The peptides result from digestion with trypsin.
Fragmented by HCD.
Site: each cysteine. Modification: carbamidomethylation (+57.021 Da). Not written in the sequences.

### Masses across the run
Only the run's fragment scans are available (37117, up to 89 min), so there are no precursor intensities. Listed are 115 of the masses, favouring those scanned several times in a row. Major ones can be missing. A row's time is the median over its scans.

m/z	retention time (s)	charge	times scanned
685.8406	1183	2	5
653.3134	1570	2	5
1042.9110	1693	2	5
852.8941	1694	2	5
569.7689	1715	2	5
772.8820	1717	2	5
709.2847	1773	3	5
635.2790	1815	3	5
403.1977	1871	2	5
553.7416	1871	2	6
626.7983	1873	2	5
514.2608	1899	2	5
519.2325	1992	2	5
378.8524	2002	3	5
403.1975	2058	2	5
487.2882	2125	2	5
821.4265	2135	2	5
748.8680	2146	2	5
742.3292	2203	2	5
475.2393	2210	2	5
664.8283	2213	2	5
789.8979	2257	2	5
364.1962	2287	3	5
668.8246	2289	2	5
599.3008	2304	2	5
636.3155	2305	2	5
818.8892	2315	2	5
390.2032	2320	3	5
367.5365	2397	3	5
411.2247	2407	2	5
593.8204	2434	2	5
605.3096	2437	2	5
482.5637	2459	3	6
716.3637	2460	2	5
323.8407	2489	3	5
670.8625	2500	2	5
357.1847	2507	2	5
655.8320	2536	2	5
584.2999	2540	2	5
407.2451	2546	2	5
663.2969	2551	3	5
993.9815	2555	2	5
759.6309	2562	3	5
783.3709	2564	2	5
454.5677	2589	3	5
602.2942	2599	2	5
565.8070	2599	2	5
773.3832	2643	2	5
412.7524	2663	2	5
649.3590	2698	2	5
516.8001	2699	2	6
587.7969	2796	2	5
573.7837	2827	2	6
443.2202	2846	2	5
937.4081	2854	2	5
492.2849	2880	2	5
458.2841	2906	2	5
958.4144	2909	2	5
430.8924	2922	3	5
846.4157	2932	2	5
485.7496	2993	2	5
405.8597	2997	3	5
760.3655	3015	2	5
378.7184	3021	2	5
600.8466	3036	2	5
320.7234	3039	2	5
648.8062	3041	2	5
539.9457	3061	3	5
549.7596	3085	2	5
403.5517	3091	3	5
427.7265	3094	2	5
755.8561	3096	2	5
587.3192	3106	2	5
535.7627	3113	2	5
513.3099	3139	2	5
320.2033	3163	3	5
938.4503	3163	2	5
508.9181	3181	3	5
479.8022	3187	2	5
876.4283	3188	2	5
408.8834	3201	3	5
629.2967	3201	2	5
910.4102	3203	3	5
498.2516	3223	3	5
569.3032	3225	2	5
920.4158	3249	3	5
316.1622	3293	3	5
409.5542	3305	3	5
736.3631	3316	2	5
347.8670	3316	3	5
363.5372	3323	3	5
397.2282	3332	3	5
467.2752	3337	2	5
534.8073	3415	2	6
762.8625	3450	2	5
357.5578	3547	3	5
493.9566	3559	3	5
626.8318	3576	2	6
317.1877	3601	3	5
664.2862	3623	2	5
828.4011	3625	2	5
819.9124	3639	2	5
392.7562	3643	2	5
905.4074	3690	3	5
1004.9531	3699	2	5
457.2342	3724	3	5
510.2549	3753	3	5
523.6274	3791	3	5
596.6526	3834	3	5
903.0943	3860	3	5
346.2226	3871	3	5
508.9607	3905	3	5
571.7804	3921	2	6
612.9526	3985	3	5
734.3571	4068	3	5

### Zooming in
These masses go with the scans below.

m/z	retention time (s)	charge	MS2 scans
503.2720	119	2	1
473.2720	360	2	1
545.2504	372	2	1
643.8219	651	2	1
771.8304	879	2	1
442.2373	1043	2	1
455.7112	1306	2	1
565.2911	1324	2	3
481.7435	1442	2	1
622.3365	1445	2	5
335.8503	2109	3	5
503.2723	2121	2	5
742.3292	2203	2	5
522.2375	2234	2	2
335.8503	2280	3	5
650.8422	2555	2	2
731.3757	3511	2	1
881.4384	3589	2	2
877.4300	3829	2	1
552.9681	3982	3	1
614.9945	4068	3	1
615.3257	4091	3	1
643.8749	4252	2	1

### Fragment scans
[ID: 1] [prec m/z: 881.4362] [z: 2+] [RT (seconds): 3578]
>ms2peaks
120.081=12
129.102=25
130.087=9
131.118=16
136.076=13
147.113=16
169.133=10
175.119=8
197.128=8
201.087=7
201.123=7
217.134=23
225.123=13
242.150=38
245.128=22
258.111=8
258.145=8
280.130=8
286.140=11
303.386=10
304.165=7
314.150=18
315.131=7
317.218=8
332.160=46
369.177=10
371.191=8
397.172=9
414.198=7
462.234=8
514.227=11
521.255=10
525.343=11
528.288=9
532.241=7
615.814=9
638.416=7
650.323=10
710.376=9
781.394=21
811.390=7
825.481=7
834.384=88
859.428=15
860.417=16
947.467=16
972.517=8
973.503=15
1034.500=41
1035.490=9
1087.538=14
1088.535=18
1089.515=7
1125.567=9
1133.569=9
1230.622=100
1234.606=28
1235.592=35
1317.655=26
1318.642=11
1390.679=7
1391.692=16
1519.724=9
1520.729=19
Interpreted peaks: 147.113 y1 +K; 521.255 y5; 834.384 y8 +PTD; 947.467 y9 +L; 1034.500 y10 +S; 1133.569 y11 +V; 1230.622 y12 +P; 615.814 y12++; 1317.655 y13 +S; 781.394 y15++ +PF; 201.087 b2 +EA; 532.241 b5 +PFS; 129.102 y1-H2O; 130.087 y1-NH3; 201.123 y2-NH3; 650.323 y13-H2O++; 280.130 b3-H2O; 514.227 b5-H2O; 314.150 int(PFS-H2O); 332.160 int(PFS); 120.081 imm. F
Match: EAPFSPVSLPTDSESAK
Confidence in the match: 99%
Apparently also in the isolation window: IQEGVFDINNEANGIK/2 at m/z 880.95, with 242.150 b2; 317.218 y3; 371.191 b3; 859.428 y8; 972.517 y9; 1087.538 y10; 1234.606 y11

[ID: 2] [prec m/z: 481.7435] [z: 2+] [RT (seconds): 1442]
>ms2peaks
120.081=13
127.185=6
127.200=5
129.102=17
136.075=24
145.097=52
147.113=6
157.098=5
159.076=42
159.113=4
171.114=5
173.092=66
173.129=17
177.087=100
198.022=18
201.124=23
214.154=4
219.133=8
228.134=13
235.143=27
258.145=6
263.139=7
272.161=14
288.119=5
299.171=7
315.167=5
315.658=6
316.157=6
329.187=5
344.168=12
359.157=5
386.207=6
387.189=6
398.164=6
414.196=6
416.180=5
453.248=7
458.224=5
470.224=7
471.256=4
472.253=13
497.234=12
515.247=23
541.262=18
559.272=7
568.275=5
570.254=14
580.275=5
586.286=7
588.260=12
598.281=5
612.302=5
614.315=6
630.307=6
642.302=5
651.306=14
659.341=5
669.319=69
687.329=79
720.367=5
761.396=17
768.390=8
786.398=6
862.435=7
Interpreted peaks: no ion series assigned
Match: no peptide assigned

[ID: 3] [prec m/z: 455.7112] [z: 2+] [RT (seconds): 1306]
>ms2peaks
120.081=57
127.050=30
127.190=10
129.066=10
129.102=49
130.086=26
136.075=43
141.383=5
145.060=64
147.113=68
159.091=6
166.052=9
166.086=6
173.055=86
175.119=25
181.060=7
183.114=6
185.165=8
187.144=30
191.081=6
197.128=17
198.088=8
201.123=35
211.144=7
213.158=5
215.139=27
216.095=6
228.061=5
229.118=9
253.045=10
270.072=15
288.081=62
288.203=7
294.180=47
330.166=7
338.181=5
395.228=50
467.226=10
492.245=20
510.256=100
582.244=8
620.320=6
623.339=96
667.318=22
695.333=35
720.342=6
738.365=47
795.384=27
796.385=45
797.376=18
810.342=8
Interpreted peaks: 147.113 y1 +K; 294.180 y2 +F; 395.228 y3 +T; 510.256 y4 +D; 623.339 y5 +I; 738.365 y6 +D; 795.384 y7 +G; 173.055 b2 +DG; 288.081 b3 +D; 129.102 y1-H2O; 130.086 y1-NH3; 492.245 y4-H2O; 270.072 b3-H2O; 145.060 a2; 201.123 int(DI-CO); 229.118 int(DI); 330.166 int(IDT); 120.081 imm. F
Match: DGDIDTFK
Confidence in the match: 99%

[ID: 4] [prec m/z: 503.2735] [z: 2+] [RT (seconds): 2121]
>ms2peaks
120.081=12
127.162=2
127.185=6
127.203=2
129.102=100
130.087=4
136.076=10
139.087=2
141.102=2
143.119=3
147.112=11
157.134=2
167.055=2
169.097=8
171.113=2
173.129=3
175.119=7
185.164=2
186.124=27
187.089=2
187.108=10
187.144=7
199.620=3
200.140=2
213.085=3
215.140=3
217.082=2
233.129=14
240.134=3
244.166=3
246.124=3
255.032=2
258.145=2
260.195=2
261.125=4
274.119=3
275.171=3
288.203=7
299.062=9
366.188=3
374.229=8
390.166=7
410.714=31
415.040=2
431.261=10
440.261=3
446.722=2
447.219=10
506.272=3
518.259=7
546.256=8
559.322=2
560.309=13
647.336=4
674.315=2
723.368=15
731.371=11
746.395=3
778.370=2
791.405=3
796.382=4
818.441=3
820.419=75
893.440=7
Interpreted peaks: 147.112 y1 +K; 275.171 y2 +Q; 431.261 y4 +GV; 723.368 y6 +YE; 820.419 y7 +P; 410.714 y7++; 186.124 b2 +GK; 731.371 b7; 366.188 b7++; 129.102 y1-H2O; 130.087 y1-NH3; 258.145 y2-NH3; 169.097 b2-NH3; 233.129 int(PY-CO); 261.125 int(PY); 390.166 int(PYE); 518.259 int(KPYE); 546.256 int(PYEGV); 674.315 int(PYEGVQ); 136.076 imm. Y
Match: GKPYEGVQK
Confidence in the match: 99%

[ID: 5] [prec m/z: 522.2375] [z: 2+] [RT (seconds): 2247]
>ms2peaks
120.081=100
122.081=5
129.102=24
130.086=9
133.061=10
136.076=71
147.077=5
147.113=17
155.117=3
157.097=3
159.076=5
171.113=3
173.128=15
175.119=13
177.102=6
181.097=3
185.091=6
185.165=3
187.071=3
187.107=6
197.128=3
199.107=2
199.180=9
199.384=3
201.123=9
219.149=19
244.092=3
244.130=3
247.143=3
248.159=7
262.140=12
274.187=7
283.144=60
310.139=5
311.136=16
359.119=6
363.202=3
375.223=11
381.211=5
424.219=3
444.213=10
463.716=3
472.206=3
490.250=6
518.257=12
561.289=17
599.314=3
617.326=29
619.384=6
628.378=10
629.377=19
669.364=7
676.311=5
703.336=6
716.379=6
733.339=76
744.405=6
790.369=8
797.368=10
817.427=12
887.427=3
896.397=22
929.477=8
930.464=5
Interpreted peaks: 147.113 y1 +K; 262.140 y2 +D; 375.223 y3 +L; 490.250 y4 +D; 561.289 y5 +A; 676.311 y6 +D; 733.339 y7 +G; 896.397 y8 +Y; 311.136 b2 +FY; 129.102 y1-H2O; 130.086 y1-NH3; 244.130 y2-H2O; 283.144 a2; 159.076 int(DA-CO); 187.071 int(DA); 244.092 int(GDA); 359.119 int(GDAD); 120.081 imm. F; 136.076 imm. Y
Match: FYGDADLDK
Confidence in the match: 99%

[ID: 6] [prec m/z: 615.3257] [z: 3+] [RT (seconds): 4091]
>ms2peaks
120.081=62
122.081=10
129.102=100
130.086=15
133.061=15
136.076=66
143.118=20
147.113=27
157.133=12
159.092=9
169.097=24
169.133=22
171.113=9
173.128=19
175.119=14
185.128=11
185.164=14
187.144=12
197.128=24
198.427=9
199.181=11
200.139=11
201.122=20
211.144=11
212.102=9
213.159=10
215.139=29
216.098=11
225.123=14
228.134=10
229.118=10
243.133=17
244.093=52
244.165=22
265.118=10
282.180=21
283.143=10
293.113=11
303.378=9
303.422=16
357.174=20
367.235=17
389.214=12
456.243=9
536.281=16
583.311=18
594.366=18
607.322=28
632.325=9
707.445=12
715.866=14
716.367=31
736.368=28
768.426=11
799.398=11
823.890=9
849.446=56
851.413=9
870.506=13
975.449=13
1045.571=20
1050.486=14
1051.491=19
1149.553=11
Interpreted peaks: 147.113 y1 +K; 1050.486 y10; 1149.553 y11 +V; 715.866 y14++ +PAI; 243.133 b2 +EL; 799.398 b16++; 129.102 y1-H2O; 130.086 y1-NH3; 975.449 y9-H2O; 225.123 b2-H2O; 215.139 a2; 716.367 y14++ 13C; 1051.491 y10 13C
Match: ELGIPAIVGCGDATDKVK via the M+1 peak
Confidence in the match: 85%

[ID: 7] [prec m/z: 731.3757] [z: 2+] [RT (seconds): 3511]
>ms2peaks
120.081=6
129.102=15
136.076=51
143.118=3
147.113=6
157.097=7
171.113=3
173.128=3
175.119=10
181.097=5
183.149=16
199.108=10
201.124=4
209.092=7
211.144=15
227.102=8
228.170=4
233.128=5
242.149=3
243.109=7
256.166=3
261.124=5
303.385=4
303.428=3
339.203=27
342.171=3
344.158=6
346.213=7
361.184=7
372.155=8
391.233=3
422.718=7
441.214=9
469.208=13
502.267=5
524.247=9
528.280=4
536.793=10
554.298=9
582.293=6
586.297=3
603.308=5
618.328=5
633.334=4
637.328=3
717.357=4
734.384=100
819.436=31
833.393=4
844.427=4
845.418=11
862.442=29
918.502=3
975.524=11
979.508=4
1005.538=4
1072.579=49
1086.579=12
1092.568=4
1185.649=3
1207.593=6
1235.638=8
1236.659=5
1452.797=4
Interpreted peaks: 175.119 y1 +R; 361.184 y3 +GE; 524.247 y4 +Y; 637.328 y5 +I; 734.384 y6 +P; 862.442 y7 +Q; 975.524 y8 +L; 1072.579 y9 +P; 536.793 y9++; 1235.638 y10 +Y; 618.328 y10++; 227.102 b2 +EP; 344.158 y3-NH3; 717.357 y6-NH3; 844.427 y7-H2O; 845.418 y7-NH3; 422.718 y7-H2O++; 528.280 y9-NH3++; 209.092 b2-H2O; 372.155 b3-H2O; 469.208 b4-H2O; 582.293 b5-H2O; 199.108 a2; 183.149 int(PL-CO); 211.144 int(PL); 233.128 int(PY-CO); 242.149 int(LQ); 261.124 int(PY); 339.203 int(PLQ); 502.267 int(YPLQ); 136.076 imm. Y
Match: EPYPLQPIYGER
Confidence in the match: 99%

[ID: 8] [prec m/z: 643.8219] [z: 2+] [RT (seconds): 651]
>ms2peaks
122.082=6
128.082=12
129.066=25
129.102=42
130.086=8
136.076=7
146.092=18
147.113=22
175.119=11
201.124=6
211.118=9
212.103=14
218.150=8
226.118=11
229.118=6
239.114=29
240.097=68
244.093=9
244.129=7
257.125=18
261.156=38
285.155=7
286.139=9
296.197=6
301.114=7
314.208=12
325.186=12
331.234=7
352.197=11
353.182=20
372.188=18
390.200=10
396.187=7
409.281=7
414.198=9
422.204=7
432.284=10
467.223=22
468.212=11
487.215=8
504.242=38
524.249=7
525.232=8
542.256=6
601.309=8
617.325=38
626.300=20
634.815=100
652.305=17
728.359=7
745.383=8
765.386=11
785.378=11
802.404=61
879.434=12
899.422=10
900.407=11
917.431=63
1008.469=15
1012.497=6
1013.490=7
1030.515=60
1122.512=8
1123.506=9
Interpreted peaks: 147.113 y1 +K; 261.156 y2 +N; 390.200 y3 +E; 504.242 y4 +N; 617.325 y5 +L; 745.383 y6 +Q; 802.404 y7 +G; 917.431 y8 +D; 1030.515 y9 +L; 257.125 b2 +QQ; 542.256 b5 +LDG; 129.102 y1-H2O; 130.086 y1-NH3; 244.129 y2-NH3; 372.188 y3-H2O; 487.215 y4-NH3; 728.359 y6-NH3; 785.378 y7-NH3; 899.422 y8-H2O; 900.407 y8-NH3; 1012.497 y9-H2O; 1013.490 y9-NH3; 239.114 b2-H2O; 240.097 b2-NH3; 352.197 b3-H2O; 353.182 b3-NH3; 467.223 b4-H2O; 468.212 b4-NH3; 524.249 b5-H2O; 525.232 b5-NH3; 652.305 b6-H2O; 765.386 b7-H2O; 879.434 b8-H2O; 1008.469 b9-H2O; 1122.512 b10-H2O; 1123.506 b10-NH3; 634.815 p-H2O++; 201.124 int(LD-CO); 229.118 int(LD); 244.093 int(NE); 286.139 int(LDG); 301.114 int(DGQ); 414.198 int(QLDG)
Match: QQLDGQLNENK
Confidence in the match: 99%

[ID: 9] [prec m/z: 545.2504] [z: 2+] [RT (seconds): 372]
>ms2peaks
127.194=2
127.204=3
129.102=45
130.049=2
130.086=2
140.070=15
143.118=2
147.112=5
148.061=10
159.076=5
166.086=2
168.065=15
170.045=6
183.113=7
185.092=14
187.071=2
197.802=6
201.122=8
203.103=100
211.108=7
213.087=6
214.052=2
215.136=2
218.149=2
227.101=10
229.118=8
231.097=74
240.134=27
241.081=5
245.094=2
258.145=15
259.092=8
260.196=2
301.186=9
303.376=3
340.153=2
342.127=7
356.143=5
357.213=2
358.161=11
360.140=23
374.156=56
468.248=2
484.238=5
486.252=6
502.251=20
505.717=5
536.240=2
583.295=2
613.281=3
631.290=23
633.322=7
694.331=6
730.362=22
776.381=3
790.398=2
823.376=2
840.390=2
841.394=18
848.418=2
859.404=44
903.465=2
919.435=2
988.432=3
Interpreted peaks: 148.061 y1 +E; 374.156 y3 +PE; 502.251 y4 +K; 631.290 y5 +E; 730.362 y6 +V; 859.404 y7 +E; 231.097 b2 +TE; 360.140 b3 +E; 130.049 y1-H2O; 259.092 y2-H2O; 356.143 y3-H2O; 484.238 y4-H2O; 613.281 y5-H2O; 841.394 y7-H2O; 213.087 b2-H2O; 342.127 b3-H2O; 203.103 a2; 201.122 int(EV-CO); 211.108 int(EV-H2O); 227.101 int(PE); 229.118 int(EV); 240.134 int(EK-H2O); 258.145 int(EK); 340.153 int(EEV-H2O); 357.213 int(VEK); 358.161 int(EEV); 486.252 int(EVEK)
Match: TEEVEKPEE
Confidence in the match: 99%

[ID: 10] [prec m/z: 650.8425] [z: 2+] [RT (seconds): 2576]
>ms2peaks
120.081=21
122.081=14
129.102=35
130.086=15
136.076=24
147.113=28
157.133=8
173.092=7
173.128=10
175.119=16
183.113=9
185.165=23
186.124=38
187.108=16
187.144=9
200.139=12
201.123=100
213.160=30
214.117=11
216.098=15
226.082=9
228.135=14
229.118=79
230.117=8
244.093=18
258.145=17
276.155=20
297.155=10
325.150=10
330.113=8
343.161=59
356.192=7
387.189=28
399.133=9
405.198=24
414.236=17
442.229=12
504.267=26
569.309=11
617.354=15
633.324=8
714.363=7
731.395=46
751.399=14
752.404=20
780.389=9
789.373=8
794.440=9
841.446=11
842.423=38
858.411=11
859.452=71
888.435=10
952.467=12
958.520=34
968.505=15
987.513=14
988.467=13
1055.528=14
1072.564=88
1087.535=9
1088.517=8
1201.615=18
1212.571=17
Interpreted peaks: no ion series assigned
Match: unidentified

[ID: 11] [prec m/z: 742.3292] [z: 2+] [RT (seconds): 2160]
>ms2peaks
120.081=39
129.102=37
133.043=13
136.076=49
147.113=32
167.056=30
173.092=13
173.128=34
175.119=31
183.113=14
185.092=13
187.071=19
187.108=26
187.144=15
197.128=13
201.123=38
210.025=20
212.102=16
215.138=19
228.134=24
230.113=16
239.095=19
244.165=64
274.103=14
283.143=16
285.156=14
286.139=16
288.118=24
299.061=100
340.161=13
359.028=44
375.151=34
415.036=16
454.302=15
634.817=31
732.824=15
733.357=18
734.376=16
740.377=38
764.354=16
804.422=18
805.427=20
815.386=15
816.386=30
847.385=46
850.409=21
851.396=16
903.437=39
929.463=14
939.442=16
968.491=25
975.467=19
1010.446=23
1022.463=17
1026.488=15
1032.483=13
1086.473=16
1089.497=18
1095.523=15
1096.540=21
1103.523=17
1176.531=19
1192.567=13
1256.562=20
Interpreted peaks: no ion series assigned
Match: no confident match

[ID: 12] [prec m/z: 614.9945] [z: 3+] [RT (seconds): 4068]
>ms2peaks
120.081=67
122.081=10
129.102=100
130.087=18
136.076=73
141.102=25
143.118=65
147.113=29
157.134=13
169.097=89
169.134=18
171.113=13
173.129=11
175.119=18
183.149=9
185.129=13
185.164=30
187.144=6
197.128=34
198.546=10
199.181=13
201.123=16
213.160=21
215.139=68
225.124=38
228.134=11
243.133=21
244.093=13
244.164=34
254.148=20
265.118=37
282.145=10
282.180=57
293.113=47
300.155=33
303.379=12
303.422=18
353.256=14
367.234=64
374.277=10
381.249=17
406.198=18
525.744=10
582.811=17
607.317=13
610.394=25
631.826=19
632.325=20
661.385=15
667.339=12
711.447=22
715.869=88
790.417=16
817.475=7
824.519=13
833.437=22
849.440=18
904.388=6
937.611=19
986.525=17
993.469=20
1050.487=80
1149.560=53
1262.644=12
Interpreted peaks: 147.113 y1 +K; 374.277 y3 +KV; 661.385 y6 +ATD; 833.437 y8 +GD; 993.469 y9 +C; 1050.487 y10 +G; 525.744 y10++; 1149.560 y11 +V; 1262.644 y12 +I; 631.826 y12++; 667.339 y13++ +A; 715.869 y14++ +P; 243.133 b2 +EL; 300.155 b3 +G; 129.102 y1-H2O; 130.087 y1-NH3; 225.124 b2-H2O; 282.145 b3-H2O; 215.139 a2; 244.093 int(GDA); 282.180 int(IPA); 381.249 int(LGIP); 632.325 y12++ 13C
Match: ELGIPAIVGCGDATDKVK
Confidence in the match: 99%

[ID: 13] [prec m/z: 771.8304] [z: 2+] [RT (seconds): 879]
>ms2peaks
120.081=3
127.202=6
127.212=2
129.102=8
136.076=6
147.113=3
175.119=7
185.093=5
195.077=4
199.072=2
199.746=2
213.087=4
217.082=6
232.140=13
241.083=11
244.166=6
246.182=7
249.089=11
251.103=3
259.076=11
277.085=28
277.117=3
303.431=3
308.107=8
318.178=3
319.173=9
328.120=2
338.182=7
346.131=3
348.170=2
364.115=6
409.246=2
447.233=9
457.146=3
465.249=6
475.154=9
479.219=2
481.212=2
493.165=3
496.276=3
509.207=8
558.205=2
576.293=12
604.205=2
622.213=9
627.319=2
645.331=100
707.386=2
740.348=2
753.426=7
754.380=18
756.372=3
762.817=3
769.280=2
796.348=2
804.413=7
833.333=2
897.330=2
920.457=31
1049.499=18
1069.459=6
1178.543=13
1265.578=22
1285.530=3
Interpreted peaks: 175.119 y1 +R; 232.140 y2 +G; 319.173 y3 +S; 447.233 y5 +GA; 645.331 y7 +PT; 920.457 y9 +FQ; 1049.499 y10 +E; 1178.543 y11 +E; 1265.578 y12 +S; 277.085 b2 +M(ox)E; 364.115 b3 +S; 493.165 b4 +E; 769.280 b6 +EF; 897.330 b7 +Q; 627.319 y7-H2O; 756.372 y8-NH3; 213.087 b2-CH4SO; 259.076 b2-H2O; 475.154 b4-H2O; 558.205 b5-CH4SO; 833.333 b7-CH4SO; 249.089 a2; 762.817 p-NH3++; 199.072 int(ES-H2O); 217.082 int(ES); 277.117 int(EF); 120.081 imm. F
Match: M(ox)ESEEFQPTGASGR via the M+1 peak
Confidence in the match: 99%

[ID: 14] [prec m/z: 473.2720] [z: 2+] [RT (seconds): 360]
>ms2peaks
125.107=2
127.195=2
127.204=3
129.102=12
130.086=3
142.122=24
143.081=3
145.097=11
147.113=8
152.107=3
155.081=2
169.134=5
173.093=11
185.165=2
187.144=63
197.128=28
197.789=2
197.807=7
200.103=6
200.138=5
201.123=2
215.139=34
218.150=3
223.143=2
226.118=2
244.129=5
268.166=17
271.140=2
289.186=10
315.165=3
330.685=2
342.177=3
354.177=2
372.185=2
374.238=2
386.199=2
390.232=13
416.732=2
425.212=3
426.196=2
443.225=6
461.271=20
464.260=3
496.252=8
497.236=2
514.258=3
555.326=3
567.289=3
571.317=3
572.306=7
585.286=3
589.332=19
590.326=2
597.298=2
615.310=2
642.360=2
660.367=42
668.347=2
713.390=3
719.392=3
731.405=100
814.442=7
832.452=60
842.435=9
Interpreted peaks: 147.113 y1 +K; 218.150 y2 +A; 289.186 y3 +A; 390.232 y4 +T; 461.271 y5 +A; 589.332 y6 +Q; 660.367 y7 +A; 330.685 y7++; 731.405 y8 +A; 832.452 y9 +T; 416.732 y9++; 215.139 b2 +IT; 129.102 y1-H2O; 130.086 y1-NH3; 200.138 y2-H2O; 201.123 y2-NH3; 571.317 y6-H2O; 572.306 y6-NH3; 642.360 y7-H2O; 713.390 y8-H2O; 814.442 y9-H2O; 197.128 b2-H2O; 268.166 b3-H2O; 187.144 a2; 143.081 int(AA); 145.097 int(TA-CO); 155.081 int(TA-H2O); 173.093 int(TA); 200.103 int(AQ); 226.118 int(TAA-H2O); 244.129 int(TAA); 271.140 int(AAQ); 315.165 int(ATAA); 342.177 int(AAQA); 372.185 int(TAAQ)
Match: ITAAQATAAK
Confidence in the match: 99%

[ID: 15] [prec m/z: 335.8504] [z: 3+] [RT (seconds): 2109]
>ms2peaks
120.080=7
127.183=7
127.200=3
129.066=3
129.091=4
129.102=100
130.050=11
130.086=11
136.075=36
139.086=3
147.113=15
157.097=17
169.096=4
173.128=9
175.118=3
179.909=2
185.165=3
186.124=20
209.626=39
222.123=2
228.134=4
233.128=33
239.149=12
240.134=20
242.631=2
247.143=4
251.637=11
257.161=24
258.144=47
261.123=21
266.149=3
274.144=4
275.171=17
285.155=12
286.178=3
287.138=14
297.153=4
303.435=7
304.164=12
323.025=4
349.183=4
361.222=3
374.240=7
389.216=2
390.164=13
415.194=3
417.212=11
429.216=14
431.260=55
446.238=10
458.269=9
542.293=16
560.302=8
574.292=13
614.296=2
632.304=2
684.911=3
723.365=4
The same neutral mass as scan 4, in a different charge state and at about the same time. The peaks in common include that scan's b2, y1, y2, y4 and y6.
Interpreted peaks: 147.113 y1 +K; 275.171 y2 +Q; 374.240 y3 +V; 431.260 y4 +G; 560.302 y5 +E; 723.365 y6 +Y; 274.144 y7+++ +P; 186.124 b2 +GK; 446.238 b4 +PY; 632.304 b6 +EG; 129.102 y1-H2O; 130.086 y1-NH3; 257.161 y2-H2O; 258.144 y2-NH3; 542.293 y5-H2O; 169.096 b2-NH3; 266.149 b3-NH3; 429.216 b4-NH3; 614.296 b6-H2O; 285.155 int(GVQ); 389.216 int(KPY); 390.164 int(PYE); 136.075 imm. Y
Match: GKPYEGVQK
Confidence in the match: 99%

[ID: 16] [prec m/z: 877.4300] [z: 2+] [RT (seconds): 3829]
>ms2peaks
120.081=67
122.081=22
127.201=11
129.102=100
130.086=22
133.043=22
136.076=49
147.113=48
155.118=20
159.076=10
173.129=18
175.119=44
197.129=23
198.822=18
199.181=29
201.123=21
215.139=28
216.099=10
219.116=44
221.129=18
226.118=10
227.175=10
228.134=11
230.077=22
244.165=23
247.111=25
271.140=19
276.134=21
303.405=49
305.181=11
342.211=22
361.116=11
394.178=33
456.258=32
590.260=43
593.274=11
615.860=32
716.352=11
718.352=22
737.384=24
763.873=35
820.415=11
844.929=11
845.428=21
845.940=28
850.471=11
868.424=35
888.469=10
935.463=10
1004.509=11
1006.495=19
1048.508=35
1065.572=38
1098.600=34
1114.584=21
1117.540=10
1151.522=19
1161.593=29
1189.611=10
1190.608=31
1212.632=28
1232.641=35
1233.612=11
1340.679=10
Interpreted peaks: 147.113 y1 +K; 305.181 y3 +GT; 888.469 y8; 1048.508 y9 +C; 1161.593 y10 +I; 247.111 b2 +M(ox)V; 394.178 b3 +F; 593.274 b5 +QA; 129.102 y1-H2O; 130.086 y1-NH3; 219.116 a2; 845.428 p-CH4SO++; 868.424 p-H2O++; 120.081 imm. F; 133.043 imm. C(cam)
Match: M(ox)VFQAICDQNLLGTK
Confidence in the match: 90%

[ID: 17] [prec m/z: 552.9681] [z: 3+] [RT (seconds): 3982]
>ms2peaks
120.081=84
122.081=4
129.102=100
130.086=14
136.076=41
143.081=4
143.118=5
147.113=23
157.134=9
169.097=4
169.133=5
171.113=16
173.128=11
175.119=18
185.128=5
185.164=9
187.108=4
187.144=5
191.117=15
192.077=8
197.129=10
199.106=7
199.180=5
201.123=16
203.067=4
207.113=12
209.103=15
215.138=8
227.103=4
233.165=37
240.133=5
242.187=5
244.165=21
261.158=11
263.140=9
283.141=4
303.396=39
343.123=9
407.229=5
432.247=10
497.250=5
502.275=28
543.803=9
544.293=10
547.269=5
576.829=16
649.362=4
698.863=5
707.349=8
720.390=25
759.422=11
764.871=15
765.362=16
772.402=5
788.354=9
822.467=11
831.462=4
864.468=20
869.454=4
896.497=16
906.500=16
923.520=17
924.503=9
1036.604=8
Interpreted peaks: 147.113 y1 +K; 244.165 y2 +P; 407.229 y3 +Y; 822.467 y7; 923.520 y8 +T; 1036.604 y9 +L; 698.863 y13++; 772.402 y14++ +F; 261.158 b2 +LF; 129.102 y1-H2O; 130.086 y1-NH3; 906.500 y8-NH3; 233.165 a2; 120.081 imm. F; 136.076 imm. Y
Match: LFSDSALTTSVKYPK
Confidence in the match: 99%

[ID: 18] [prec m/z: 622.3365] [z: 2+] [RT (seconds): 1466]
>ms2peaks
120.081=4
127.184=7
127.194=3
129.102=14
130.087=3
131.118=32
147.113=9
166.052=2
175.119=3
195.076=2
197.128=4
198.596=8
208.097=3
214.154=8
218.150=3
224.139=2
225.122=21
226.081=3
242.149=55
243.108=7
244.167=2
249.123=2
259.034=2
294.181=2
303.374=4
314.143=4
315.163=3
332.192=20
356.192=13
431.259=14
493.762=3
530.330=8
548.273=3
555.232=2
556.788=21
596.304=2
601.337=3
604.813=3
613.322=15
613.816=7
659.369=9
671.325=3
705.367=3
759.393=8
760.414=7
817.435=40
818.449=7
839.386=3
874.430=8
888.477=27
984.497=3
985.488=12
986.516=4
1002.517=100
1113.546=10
Interpreted peaks: 147.113 y1 +K; 218.150 y2 +A; 332.192 y3 +N; 431.259 y4 +V; 530.330 y5 +V; 659.369 y6 +E; 760.414 y7 +T; 817.435 y8 +G; 888.477 y9 +A; 1002.517 y10 +N; 242.149 b2 +IQ; 356.192 b3 +N; 129.102 y1-H2O; 130.087 y1-NH3; 315.163 y3-NH3; 984.497 y10-H2O; 985.488 y10-NH3; 1113.546 y11-NH3; 556.788 y11-H2O++; 224.139 b2-H2O; 225.122 b2-NH3; 214.154 a2; 613.322 p-H2O++; 613.816 p-NH3++; 243.108 int(QN); 314.143 int(QNA)
Match: IQNAGTEVVNAK
Confidence in the match: 99%

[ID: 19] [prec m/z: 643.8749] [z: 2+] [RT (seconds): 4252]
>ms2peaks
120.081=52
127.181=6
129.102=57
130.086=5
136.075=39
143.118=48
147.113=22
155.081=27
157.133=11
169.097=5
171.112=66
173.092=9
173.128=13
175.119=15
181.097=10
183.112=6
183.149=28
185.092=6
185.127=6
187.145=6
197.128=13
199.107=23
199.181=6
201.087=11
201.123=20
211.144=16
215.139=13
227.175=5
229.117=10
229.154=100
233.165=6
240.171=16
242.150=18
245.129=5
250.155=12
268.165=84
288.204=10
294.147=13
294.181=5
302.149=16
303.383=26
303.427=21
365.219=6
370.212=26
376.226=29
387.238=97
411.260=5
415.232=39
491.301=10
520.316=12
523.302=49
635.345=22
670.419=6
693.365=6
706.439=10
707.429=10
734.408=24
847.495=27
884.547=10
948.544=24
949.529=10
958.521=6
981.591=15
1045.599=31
Interpreted peaks: 147.113 y1 +K; 294.147 y2 +M(ox); 520.316 y4 +LI; 635.345 y5 +D; 734.408 y6 +V; 847.495 y7 +L; 948.544 y8 +T; 1045.599 y9 +P; 523.302 y9++; 171.112 b2 +GI; 242.150 b3 +A; 129.102 y1-H2O; 130.086 y1-NH3; 884.547 y8-CH4SO; 981.591 y9-CH4SO; 491.301 y9-CH4SO++; 143.118 a2; 411.260 int(PTLV)
Match: GIAPTLVDLIM(ox)K
Confidence in the match: 99%

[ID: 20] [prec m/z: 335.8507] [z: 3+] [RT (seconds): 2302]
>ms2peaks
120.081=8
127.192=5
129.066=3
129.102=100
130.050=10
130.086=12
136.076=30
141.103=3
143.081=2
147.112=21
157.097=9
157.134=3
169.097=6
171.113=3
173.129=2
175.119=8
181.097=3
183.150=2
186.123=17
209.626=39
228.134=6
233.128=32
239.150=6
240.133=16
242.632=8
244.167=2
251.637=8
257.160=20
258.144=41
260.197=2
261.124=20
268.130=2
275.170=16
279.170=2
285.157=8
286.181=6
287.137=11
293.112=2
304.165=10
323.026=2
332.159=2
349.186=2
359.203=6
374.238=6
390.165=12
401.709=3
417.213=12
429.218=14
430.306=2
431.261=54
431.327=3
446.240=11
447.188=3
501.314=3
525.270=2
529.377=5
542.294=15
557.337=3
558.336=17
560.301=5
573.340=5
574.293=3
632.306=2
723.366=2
The same precursor as scan 15, but 3 min later. Shared peaks include that scan's b4, b6, y1, y2, y3, y4, y5 and y6.
Interpreted peaks: 147.112 y1 +K; 275.170 y2 +Q; 374.238 y3 +V; 431.261 y4 +G; 560.301 y5 +E; 723.366 y6 +Y; 186.123 b2 +GK; 446.240 b4 +PY; 632.306 b6 +EG; 129.102 y1-H2O; 130.086 y1-NH3; 257.160 y2-H2O; 258.144 y2-NH3; 542.294 y5-H2O; 401.709 y7-H2O++; 169.097 b2-NH3; 429.218 b4-NH3; 285.157 int(GVQ); 390.165 int(PYE); 447.188 int(PYEG); 136.076 imm. Y
Match: GKPYEGVQK
Confidence in the match: 99%

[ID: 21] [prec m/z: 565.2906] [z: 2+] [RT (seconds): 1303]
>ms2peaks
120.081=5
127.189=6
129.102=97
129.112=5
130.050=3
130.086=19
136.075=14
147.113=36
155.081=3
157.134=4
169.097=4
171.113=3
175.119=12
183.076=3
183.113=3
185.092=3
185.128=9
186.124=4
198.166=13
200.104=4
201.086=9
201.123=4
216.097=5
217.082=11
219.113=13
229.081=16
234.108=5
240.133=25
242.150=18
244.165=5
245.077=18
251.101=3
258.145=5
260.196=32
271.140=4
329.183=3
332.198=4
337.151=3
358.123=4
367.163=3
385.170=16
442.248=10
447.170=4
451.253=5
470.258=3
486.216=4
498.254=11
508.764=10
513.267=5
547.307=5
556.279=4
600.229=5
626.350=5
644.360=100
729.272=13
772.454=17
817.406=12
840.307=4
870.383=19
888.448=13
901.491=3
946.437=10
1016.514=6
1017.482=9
Interpreted peaks: 147.113 y1 +K; 260.196 y2 +I; 547.307 y5 +ASE; 644.360 y6 +P; 772.454 y7 +K; 901.491 y8 +E; 451.253 y8++; 1016.514 y9 +D; 508.764 y9++; 229.081 b2 +(ac)-AD; 358.123 b3 +E; 486.216 b4 +K; 870.383 b8; 129.102 y1-H2O; 130.086 y1-NH3; 626.350 y6-H2O; 442.248 y8-H2O++; 201.086 a2; 556.279 p-H2O++; 169.097 int(PA); 217.082 int(SE); 240.133 int(EK-H2O); 245.077 int(DE); 258.145 int(EK); 385.170 int(PASE); 498.254 int(PASEI)
Match: (ac)-ADEKPASEIK
Confidence in the match: 99%

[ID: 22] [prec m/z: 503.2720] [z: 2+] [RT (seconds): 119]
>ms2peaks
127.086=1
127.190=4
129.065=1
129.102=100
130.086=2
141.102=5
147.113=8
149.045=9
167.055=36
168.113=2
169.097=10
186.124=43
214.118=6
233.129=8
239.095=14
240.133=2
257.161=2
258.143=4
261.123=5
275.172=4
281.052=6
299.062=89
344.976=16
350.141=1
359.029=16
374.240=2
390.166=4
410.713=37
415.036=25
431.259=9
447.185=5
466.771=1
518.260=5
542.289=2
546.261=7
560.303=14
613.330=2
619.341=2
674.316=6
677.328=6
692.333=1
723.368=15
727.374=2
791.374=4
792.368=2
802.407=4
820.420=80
Same neutral mass as scan 15, in a different charge state, but 33 min earlier. Recurring here: that scan's b2, y1, y2, y3, y4, y5 and y6.
Interpreted peaks: 147.113 y1 +K; 275.172 y2 +Q; 374.240 y3 +V; 431.259 y4 +G; 560.303 y5 +E; 723.368 y6 +Y; 820.420 y7 +P; 410.713 y7++; 186.124 b2 +GK; 129.102 y1-H2O; 130.086 y1-NH3; 257.161 y2-H2O; 258.143 y2-NH3; 542.289 y5-H2O; 802.407 y7-H2O; 168.113 b2-H2O; 169.097 b2-NH3; 390.166 int(PYE); 447.185 int(PYEG); 518.260 int(KPYE); 674.316 int(PYEGVQ)
Match: GKPYEGVQK
Confidence in the match: 99%

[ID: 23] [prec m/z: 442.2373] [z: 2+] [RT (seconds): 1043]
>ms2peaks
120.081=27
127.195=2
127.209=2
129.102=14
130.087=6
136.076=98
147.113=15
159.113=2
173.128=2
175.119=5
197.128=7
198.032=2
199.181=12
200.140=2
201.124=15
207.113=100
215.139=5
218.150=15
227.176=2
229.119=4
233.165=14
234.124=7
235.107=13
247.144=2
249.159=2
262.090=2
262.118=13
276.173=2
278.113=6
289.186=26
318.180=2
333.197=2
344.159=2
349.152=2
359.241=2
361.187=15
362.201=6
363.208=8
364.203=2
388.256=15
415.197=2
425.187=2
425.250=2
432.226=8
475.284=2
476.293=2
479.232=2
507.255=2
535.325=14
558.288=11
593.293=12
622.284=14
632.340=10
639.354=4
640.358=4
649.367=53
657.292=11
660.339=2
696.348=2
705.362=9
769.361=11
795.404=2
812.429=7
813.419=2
Interpreted peaks: 147.113 y1 +K; 218.150 y2 +A; 289.186 y3 +A; 388.256 y4 +V; 535.325 y5 +F; 649.367 y6 +N; 812.429 y7 +Y; 235.107 b2 +AY; 349.152 b3 +N; 129.102 y1-H2O; 130.087 y1-NH3; 200.140 y2-H2O; 201.124 y2-NH3; 632.340 y6-NH3; 795.404 y7-NH3; 207.113 a2; 234.124 int(NF-CO); 247.144 int(FV); 262.118 int(NF); 278.113 int(YN); 318.180 int(FVA); 361.187 int(NFV); 432.226 int(NFVA); 120.081 imm. F; 136.076 imm. Y
Match: AYNFVAAK
Confidence in the match: 99%

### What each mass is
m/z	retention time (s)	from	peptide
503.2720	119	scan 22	GKPYEGVQK
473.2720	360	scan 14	ITAAQATAAK
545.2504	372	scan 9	TEEVEKPEE
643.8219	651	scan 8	QQLDGQLNENK
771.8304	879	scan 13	M(ox)ESEEFQPTGASGR via the M+1 peak
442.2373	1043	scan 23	AYNFVAAK
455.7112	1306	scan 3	DGDIDTFK
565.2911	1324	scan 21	(ac)-ADEKPASEIK
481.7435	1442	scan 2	unassigned
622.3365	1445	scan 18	IQNAGTEVVNAK
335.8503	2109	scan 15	GKPYEGVQK
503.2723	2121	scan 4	GKPYEGVQK
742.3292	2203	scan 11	unassigned
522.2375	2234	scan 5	FYGDADLDK
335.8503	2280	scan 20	GKPYEGVQK
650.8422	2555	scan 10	unassigned
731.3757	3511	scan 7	EPYPLQPIYGER
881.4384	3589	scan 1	EAPFSPVSLPTDSESAK
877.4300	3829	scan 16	M(ox)VFQAICDQNLLGTK
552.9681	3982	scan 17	LFSDSALTTSVKYPK
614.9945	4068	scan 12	ELGIPAIVGCGDATDKVK
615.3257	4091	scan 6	ELGIPAIVGCGDATDKVK via the M+1 peak
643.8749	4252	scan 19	GIAPTLVDLIM(ox)K